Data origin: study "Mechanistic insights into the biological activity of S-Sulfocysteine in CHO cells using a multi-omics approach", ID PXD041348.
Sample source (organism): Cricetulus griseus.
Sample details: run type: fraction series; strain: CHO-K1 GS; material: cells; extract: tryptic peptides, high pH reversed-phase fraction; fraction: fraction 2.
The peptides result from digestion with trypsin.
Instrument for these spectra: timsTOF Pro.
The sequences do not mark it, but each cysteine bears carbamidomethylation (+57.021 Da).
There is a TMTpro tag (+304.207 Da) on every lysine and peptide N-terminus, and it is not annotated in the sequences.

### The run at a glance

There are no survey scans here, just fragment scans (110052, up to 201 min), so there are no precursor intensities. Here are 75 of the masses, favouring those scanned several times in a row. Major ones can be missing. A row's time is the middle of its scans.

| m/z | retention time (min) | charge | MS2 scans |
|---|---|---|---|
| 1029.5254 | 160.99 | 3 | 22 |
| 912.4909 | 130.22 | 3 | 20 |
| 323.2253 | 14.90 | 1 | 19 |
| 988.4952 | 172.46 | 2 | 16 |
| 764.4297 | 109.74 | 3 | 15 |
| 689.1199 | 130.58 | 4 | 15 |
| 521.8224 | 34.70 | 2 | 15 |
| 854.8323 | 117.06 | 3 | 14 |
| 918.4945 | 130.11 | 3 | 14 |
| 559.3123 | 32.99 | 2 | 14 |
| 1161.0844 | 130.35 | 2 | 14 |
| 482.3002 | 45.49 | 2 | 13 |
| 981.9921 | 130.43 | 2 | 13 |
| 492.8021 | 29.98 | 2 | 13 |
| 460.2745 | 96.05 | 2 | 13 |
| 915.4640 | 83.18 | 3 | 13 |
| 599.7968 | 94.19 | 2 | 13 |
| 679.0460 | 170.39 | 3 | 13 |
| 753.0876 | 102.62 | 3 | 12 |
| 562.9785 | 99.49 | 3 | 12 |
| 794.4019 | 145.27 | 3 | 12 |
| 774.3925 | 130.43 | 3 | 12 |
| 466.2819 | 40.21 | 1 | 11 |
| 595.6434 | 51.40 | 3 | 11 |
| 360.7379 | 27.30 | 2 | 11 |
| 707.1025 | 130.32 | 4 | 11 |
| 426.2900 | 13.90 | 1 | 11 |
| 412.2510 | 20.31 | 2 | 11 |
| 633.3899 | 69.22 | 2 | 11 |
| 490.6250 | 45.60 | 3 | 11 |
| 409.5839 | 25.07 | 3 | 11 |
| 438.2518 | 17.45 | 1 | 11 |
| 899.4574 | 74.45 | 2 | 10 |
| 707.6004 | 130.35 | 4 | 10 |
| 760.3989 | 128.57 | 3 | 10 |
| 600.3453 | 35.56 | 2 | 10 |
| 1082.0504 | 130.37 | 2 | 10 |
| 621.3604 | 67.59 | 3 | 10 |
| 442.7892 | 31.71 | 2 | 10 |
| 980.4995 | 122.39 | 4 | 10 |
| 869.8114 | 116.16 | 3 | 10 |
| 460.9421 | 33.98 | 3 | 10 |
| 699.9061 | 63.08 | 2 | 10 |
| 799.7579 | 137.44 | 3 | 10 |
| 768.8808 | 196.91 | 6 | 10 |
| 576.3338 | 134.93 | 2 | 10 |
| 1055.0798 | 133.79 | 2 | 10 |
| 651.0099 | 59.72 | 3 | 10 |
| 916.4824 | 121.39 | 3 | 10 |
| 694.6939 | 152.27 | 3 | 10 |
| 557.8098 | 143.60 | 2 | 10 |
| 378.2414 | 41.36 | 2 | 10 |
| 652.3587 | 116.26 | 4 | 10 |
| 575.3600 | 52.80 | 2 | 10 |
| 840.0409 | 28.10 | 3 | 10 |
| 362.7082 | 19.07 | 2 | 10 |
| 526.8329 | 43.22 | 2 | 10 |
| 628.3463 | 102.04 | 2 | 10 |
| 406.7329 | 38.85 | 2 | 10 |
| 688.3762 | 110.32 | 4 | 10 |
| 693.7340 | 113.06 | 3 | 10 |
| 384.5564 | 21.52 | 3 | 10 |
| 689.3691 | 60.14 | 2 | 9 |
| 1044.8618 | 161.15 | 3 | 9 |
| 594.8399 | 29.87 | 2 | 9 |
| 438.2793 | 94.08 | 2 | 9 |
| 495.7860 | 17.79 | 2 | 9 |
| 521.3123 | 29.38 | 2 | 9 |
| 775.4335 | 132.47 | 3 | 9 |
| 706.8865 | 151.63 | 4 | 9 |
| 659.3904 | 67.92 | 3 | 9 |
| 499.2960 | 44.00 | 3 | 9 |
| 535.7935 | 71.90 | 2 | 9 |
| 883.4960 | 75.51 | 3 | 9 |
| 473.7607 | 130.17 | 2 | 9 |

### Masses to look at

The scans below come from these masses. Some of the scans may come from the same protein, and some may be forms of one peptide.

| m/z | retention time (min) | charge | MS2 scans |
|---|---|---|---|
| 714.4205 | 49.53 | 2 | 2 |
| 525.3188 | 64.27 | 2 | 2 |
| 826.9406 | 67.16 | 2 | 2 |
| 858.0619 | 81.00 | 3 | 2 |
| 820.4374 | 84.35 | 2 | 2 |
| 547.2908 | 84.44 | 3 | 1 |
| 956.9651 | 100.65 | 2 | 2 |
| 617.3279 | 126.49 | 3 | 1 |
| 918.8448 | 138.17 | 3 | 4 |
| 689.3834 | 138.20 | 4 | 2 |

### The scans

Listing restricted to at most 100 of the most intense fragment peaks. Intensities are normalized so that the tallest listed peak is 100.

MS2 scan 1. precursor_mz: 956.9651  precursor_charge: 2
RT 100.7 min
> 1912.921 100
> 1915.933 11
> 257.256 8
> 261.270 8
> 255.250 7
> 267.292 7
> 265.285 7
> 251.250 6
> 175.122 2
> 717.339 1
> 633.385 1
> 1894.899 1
Ranking:
#1 AGLSPGYMDMGAEPGR (prob. 0.60)
Fragment matches: precursor (1912.921), y1 (175.122), y7 (717.339), b4 (633.385)

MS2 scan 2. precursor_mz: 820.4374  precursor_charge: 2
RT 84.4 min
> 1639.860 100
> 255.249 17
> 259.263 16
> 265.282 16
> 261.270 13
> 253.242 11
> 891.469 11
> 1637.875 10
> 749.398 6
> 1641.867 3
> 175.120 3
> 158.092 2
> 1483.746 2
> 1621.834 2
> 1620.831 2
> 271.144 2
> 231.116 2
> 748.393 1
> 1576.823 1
Ranking:
#1 SLEDPYSQQIR (prob. 0.60)
Fragment matches: precursor (1639.860), y7 (891.469), b4 (749.398), y1 (175.120), y1-NH3 (158.092)

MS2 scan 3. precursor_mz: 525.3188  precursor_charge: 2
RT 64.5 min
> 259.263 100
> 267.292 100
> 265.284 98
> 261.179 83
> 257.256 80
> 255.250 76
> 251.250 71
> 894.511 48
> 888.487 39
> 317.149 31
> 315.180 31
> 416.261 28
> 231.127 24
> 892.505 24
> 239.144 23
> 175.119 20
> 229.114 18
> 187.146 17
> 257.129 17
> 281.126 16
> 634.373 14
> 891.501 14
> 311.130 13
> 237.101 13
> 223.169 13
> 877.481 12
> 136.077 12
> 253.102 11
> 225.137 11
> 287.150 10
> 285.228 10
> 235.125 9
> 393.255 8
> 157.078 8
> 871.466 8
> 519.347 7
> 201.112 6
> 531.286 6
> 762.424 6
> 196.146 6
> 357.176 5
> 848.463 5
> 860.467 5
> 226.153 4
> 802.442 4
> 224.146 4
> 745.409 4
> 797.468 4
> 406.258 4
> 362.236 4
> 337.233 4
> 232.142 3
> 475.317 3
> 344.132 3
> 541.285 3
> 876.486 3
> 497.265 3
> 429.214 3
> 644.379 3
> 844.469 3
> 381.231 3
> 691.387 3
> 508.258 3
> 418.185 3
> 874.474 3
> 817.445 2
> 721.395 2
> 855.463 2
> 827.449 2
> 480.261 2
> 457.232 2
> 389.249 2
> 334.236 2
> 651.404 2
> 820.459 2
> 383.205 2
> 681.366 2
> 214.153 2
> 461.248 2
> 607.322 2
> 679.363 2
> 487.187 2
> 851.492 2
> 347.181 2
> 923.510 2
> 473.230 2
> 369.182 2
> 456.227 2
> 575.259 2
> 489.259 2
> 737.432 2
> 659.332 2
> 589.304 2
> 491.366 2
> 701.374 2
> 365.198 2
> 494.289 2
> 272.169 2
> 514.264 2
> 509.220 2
Ranking:
#1 TLDIAGR (prob. 0.55)
Fragment matches: y4 (416.261), y1 (175.119), b3 (634.373), b2 (519.347), y5 (531.286), b1 (406.258), y2 (232.142), y6 (644.379), y5-NH3 (514.264)

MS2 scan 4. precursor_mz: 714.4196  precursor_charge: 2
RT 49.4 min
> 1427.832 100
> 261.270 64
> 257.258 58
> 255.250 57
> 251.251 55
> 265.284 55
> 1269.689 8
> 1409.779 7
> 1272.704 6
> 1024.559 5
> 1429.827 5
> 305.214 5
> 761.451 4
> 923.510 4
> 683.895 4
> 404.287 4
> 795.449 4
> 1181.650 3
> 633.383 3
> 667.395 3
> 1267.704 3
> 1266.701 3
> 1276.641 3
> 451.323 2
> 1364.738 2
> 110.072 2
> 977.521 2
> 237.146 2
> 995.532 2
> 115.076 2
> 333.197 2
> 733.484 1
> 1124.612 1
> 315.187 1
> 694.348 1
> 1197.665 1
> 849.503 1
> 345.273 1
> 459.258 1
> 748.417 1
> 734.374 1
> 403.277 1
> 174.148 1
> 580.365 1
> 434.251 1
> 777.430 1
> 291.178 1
Ranking:
#1 VTQQSEK (prob. 0.90)
Fragment matches: precursor (1427.832), y6 (1024.559), whole tag (305.214), b4 (761.451), y5 (923.510), b1 (404.287), y4 (795.449), b3 (633.383), y3 (667.395), y1 (451.323), b6 (977.521), y2 (580.365), y4-H2O (777.430)

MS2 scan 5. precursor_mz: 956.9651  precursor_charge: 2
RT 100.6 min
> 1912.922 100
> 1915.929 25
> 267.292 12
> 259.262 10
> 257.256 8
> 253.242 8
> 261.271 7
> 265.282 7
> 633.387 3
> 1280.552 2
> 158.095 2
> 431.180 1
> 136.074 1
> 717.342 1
Ranking:
#1 AGLSPGYMDMGAEPGR (prob. 0.60)
Fragment matches: precursor (1912.922), b4 (633.387), y12 (1280.552), y1-NH3 (158.095), imm Y (136.074), y7 (717.342)

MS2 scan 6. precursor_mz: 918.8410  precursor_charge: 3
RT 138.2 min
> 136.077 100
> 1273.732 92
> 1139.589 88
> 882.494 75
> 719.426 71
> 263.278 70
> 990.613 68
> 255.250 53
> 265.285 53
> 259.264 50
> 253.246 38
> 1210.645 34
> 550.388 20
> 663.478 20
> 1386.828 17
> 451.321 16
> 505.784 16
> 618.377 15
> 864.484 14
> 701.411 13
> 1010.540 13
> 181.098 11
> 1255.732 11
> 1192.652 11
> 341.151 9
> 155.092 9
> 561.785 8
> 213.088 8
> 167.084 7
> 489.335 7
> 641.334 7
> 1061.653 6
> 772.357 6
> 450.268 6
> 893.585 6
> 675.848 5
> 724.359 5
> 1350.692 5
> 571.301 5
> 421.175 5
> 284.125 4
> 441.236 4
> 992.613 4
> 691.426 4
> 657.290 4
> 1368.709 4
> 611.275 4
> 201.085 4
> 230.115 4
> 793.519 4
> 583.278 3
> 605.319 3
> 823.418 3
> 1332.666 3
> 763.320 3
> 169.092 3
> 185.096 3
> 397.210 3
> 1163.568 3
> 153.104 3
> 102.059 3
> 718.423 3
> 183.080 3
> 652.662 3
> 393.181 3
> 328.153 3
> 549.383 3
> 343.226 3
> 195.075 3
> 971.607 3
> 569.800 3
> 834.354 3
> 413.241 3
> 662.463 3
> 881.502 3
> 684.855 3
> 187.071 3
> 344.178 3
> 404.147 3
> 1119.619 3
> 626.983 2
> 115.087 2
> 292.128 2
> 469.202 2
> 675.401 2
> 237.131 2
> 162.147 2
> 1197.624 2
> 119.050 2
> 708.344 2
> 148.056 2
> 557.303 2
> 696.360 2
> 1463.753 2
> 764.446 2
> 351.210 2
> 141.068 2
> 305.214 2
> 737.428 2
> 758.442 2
Ranking:
#1 AIETYQEAASLPDAPTELVK (prob. 0.99)
Fragment matches: imm Y (136.077), y9 (1273.732), b7 (1139.589), b5 (882.494), b4 (719.426), y6 (990.613), y2 (550.388), y3 (663.478), y10 (1386.828), y1 (451.321), b3 (618.377), b5-H2O (864.484), b4-H2O (701.411), b6 (1010.540), y9-H2O (1255.732), int. PD (213.088), b2 (489.335), y7 (1061.653), b10-H2O (1350.692), int. YQE (421.175), int. PDA (284.125), int. PTEL (441.236), a4 (691.426), b10 (1368.709), int. EA (201.085), int. AAS (230.115), int. LPDA (397.210), int. PTE (328.153), int. DA (187.071), int. YQ (292.128), b11-H2O (1463.753), whole tag (305.214), y11²⁺ (737.428)

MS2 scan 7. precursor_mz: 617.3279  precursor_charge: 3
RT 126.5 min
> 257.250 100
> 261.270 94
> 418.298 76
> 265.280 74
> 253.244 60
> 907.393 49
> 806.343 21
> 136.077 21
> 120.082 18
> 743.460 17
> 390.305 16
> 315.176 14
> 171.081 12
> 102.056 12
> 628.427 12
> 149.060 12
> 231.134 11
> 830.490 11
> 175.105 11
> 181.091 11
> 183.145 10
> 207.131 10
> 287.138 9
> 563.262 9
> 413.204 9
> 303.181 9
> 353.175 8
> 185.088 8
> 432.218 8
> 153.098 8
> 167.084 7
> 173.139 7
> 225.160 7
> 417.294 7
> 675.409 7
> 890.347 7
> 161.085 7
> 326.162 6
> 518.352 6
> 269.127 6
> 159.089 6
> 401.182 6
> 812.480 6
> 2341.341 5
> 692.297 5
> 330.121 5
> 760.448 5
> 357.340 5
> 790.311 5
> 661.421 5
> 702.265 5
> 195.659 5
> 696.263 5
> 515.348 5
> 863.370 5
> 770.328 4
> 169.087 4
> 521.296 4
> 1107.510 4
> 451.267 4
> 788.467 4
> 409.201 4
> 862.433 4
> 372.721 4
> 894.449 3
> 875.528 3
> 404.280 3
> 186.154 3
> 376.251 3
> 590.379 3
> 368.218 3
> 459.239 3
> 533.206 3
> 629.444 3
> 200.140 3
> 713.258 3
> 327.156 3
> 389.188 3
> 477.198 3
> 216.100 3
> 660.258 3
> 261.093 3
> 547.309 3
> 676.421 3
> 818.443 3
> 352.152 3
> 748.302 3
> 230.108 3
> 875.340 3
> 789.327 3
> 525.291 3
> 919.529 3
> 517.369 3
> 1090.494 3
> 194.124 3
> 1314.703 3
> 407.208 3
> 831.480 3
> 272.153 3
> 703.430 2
Ranking:
#1 IPIDSITNEMEQR (prob. 0.99)
Fragment matches: b1 (418.298), y7 (907.393), y6 (806.343), b4 (743.460), a1 (390.305), imm E (102.056), b3 (628.427), b5 (830.490), y4 (563.262), int. PIDS (413.204), y2 (303.181), y3 (432.218), b5-H2O (812.480), y5 (692.297), b2 (515.348), y9 (1107.510), y6-NH3 (789.327), y9-NH3 (1090.494)

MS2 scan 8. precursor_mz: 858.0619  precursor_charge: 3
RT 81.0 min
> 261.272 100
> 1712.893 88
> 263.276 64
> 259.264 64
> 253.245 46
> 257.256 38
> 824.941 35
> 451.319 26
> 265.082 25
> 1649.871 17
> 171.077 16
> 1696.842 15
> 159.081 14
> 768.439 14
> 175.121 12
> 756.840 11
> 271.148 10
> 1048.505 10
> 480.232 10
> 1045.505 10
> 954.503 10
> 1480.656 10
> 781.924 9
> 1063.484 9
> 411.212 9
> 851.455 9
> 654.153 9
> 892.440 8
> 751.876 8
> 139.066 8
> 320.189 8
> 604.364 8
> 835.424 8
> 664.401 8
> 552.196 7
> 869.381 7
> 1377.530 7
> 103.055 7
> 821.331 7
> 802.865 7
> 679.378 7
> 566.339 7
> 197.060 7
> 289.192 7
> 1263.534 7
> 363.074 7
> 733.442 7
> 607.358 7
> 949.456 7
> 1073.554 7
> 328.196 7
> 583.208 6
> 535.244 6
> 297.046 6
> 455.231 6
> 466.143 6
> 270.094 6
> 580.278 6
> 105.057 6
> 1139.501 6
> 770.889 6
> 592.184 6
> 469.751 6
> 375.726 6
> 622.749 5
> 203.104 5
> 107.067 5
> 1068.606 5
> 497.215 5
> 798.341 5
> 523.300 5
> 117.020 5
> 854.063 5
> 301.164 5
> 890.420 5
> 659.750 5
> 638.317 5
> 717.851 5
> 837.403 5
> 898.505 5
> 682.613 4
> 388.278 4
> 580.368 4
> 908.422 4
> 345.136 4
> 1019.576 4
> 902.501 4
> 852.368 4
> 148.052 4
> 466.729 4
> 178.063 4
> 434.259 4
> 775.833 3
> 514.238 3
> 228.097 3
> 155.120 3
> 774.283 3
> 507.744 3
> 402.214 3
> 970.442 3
Ranking:
#1 SDCMATNCCTLGESTEK (prob. 0.90)
Fragment matches: y1 (451.319), y4 (768.439), y6 (954.503), b5 (869.381), b4 (798.341), y2 (580.368)

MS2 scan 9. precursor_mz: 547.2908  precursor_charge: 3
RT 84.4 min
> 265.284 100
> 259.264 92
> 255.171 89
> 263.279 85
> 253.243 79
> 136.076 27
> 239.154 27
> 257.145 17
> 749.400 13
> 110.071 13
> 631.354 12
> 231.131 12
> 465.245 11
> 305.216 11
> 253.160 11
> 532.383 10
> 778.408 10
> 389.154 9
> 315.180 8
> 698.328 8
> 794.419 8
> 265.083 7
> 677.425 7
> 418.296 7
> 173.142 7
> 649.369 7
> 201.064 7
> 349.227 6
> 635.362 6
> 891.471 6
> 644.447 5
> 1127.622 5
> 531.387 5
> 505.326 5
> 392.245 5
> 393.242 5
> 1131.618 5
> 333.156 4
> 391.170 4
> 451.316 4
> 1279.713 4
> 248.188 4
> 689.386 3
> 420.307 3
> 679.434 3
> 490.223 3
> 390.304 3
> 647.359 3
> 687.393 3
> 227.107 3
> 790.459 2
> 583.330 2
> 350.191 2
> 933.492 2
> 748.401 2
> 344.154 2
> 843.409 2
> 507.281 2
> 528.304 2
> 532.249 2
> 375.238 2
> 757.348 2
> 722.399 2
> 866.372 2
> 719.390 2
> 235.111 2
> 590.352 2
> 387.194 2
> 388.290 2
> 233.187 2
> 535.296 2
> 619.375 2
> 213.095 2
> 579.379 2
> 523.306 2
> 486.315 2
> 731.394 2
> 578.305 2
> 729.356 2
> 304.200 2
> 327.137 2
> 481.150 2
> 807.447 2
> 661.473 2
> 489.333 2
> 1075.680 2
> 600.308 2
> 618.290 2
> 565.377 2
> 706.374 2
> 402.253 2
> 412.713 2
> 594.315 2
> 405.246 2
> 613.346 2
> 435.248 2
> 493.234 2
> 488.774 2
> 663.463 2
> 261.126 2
Ranking:
#1 SLEDPYSQQIR (prob. 0.90)
Fragment matches: imm Y (136.076), b4 (749.400), y5 (631.354), whole tag (305.216), y6 (794.419), y7 (891.471), b2 (505.326), b1 (392.245), b4-H2O (731.394), y5-H2O (613.346)

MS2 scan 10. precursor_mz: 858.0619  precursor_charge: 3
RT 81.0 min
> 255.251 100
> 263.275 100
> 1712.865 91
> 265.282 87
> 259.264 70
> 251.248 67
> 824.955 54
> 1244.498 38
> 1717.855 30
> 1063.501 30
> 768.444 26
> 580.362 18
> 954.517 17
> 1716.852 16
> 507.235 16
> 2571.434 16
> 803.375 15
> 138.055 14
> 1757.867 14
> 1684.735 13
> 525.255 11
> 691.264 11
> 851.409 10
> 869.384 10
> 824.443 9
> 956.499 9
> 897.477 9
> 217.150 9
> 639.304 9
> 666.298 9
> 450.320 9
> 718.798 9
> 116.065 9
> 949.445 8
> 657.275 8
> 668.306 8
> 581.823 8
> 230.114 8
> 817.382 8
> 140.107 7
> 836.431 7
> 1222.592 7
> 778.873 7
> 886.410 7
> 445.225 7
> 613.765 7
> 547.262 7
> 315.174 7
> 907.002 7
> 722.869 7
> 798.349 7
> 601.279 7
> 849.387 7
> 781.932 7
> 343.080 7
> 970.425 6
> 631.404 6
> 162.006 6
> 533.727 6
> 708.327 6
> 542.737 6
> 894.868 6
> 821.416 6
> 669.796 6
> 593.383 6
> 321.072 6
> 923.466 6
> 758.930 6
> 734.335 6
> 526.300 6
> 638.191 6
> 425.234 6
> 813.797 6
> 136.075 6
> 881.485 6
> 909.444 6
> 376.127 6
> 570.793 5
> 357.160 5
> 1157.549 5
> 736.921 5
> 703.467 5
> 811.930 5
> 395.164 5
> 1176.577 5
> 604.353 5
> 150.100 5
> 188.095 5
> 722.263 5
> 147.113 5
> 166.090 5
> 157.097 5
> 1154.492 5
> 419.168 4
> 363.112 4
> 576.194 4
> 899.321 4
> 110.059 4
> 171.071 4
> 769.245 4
The same precursor as scan 8 and at about the same time. Shared peaks include that scan's b4, b5, y2, y4 and y6.
Ranking:
#1 SDCMATNCCTLGESTEK (prob. 0.90)
Fragment matches: b8 (1244.498), y4 (768.444), y2 (580.362), y6 (954.517), b5 (869.384), y5 (897.477), a3 (639.304), b4 (798.349), b6 (970.425)

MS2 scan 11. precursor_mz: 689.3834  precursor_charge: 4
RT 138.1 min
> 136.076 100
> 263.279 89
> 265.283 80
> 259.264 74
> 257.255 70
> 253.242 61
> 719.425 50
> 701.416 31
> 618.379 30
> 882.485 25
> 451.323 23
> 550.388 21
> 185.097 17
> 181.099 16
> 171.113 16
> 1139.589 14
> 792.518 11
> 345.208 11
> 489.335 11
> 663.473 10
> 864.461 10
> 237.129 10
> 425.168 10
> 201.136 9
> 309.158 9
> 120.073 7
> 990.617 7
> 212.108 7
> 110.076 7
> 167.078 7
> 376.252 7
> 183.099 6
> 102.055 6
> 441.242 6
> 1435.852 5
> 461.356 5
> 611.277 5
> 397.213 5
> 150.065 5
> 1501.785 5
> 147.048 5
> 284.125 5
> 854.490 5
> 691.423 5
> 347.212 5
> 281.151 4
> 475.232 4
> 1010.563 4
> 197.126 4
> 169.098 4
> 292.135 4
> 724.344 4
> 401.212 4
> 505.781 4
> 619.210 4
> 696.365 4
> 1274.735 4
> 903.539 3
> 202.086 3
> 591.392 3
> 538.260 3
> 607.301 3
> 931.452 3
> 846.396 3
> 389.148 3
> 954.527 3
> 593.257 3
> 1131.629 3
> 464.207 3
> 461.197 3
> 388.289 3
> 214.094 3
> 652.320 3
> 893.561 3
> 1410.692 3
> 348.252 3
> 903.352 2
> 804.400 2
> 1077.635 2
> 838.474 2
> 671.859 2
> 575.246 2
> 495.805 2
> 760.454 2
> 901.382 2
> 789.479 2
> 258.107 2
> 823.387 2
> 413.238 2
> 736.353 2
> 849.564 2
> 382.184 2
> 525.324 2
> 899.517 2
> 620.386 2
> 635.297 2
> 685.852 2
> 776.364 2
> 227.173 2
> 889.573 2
Same neutral mass as scan 6, in a different charge state and at about the same time. Recurring here: that scan's b3, b4, b5, b7, y1, y2, y3 and y6.
Ranking:
#1 AIETYQEAASLPDAPTELVK (prob. 0.99)
Fragment matches: imm Y (136.076), b4 (719.425), b4-H2O (701.416), b3 (618.379), b5 (882.485), y1 (451.323), y2 (550.388), b7 (1139.589), y4 (792.518), b2 (489.335), y3 (663.473), y6 (990.617), b1 (376.252), imm E (102.055), int. PDA (284.125), a5 (854.490), y5 (893.561)

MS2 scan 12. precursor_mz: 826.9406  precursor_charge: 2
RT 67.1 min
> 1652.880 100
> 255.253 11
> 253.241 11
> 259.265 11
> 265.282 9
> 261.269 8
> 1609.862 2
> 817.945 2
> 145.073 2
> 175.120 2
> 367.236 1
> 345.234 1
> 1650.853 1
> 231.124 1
Ranking:
#1 TASGSSVTSLEGPR (prob. 0.60)
Fragment matches: precursor (1652.880), precursor-H2O²⁺ (817.945), y1 (175.120)

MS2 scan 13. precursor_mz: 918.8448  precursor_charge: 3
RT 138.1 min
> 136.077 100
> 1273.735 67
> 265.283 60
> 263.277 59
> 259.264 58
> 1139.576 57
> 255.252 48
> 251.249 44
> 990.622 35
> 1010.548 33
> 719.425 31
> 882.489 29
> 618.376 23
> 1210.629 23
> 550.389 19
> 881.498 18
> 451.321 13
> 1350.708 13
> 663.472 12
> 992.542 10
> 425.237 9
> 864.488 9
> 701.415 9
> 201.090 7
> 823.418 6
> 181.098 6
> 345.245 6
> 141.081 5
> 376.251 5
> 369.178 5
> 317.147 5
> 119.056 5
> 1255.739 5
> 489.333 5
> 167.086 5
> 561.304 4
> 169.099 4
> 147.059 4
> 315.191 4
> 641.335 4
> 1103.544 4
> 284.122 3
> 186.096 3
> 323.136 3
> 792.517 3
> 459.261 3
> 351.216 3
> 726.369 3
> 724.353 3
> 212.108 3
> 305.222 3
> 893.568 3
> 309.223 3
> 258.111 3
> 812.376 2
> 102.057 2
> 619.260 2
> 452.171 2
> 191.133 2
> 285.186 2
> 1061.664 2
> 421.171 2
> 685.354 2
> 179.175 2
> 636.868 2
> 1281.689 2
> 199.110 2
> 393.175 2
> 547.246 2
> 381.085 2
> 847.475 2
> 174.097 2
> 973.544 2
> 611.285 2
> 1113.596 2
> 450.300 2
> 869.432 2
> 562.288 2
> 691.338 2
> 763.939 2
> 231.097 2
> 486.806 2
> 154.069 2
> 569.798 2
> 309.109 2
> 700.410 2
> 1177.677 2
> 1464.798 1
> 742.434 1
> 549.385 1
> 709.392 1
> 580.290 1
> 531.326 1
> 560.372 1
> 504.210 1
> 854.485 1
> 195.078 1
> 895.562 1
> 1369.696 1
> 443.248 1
The same neutral mass as scan 11, at another charge and at about the same time. The peaks in common include that scan's b4, b5, y1, y2, y3, y4, y5 and y6.
Ranking:
#1 AIETYQEAASLPDAPTELVK (prob. 0.99)
Fragment matches: imm Y (136.077), y9 (1273.735), y6 (990.622), b6 (1010.548), b4 (719.425), b5 (882.489), b3 (618.376), b8 (1210.629), y2 (550.389), y1 (451.321), y3 (663.472), b6-H2O (992.542), b5-H2O (864.488), b4-H2O (701.415), int. PT-H2O (181.098), b1 (376.251), b2 (489.333), int. AP (169.099), int. PDA (284.122), y4 (792.517), y5 (893.568), int. QE (258.111), y7 (1061.664), int. YQE (421.171), int. PT (199.110), int. TYQ (393.175), y12-H2O²⁺ (763.939), int. ET (231.097), y6-H2O²⁺ (486.806), y7²⁺ (531.326), int. TELV (443.248)

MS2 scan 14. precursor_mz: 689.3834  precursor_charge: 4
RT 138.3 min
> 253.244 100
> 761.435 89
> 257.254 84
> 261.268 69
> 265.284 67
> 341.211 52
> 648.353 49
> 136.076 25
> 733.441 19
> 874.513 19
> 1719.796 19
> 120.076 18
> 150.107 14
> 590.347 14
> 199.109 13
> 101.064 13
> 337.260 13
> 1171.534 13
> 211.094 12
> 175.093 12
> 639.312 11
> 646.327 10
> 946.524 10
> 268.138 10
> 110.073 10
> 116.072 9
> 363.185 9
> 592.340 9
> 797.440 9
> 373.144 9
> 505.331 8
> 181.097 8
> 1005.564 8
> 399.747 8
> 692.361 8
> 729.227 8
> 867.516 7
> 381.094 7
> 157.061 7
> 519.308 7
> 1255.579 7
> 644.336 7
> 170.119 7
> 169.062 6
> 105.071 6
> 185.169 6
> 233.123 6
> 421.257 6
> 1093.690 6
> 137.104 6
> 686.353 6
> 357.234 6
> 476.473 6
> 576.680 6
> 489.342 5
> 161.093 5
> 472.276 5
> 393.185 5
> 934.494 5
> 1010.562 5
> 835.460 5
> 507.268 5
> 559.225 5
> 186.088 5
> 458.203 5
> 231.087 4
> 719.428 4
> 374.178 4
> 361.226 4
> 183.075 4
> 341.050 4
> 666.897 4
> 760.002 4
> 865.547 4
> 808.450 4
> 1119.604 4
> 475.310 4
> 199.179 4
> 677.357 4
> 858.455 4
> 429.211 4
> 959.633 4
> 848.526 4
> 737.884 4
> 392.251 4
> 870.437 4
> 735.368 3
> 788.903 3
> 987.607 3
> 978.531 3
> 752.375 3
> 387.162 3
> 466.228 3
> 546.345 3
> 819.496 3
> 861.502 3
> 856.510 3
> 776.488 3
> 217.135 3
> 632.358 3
The same neutral mass as scan 6, at another charge and at about the same time. Recurring here: scan 6's b2, b4 and b6.
Ranking:
#1 AIETYQEAASLPDAPTELVK (prob. 0.60)
Fragment matches: imm Y (136.076), b2 (489.342), b6 (1010.562), b4 (719.428), y13²⁺ (808.450)

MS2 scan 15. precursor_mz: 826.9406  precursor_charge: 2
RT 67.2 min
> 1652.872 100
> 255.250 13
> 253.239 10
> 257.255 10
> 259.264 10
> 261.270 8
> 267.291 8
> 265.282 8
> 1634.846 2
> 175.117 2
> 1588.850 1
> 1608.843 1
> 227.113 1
Ranking:
#1 TASGSSVTSLEGPR (prob. 0.60)
Fragment matches: precursor (1652.872), y1 (175.117)

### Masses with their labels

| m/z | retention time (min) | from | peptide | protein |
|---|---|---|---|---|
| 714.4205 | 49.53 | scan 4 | VTQQSEK | Ints7 |
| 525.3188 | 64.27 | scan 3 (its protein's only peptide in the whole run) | TLDIAGR (uncertain) | Calcium-activated chloride channel regulator 3A-1-like isoform X2 (A0A9J7KEQ8), if the peptide is right (rests on one peptide) |
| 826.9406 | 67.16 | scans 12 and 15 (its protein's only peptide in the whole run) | TASGSSVTSLEGPR (uncertain) | Ndrg1, if the peptide is right (rests on one peptide) |
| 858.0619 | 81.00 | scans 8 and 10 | SDCMATNCCTLGESTEK | Tut4 |
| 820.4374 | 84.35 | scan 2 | SLEDPYSQQIR (uncertain) | Ints7, if the peptide is right |
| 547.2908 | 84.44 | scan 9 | SLEDPYSQQIR | Ints7 |
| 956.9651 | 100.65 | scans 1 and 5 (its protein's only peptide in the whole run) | AGLSPGYMDMGAEPGR (uncertain) | Lpcat4, if the peptide is right (rests on one peptide) |
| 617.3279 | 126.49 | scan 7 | IPIDSITNEMEQR | Ints7 |
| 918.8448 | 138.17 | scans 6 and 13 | AIETYQEAASLPDAPTELVK | Asph |
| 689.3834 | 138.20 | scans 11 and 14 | AIETYQEAASLPDAPTELVK | Asph |

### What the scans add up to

- Scans 4, 7 and 9: 3 peptides of Integrator complex subunit 7 (Ints7, A0A8C2MPY9). These scans cover residues 86-92, 868-880 and 930-940 of its 965 residues. Scan 2 may belong here too.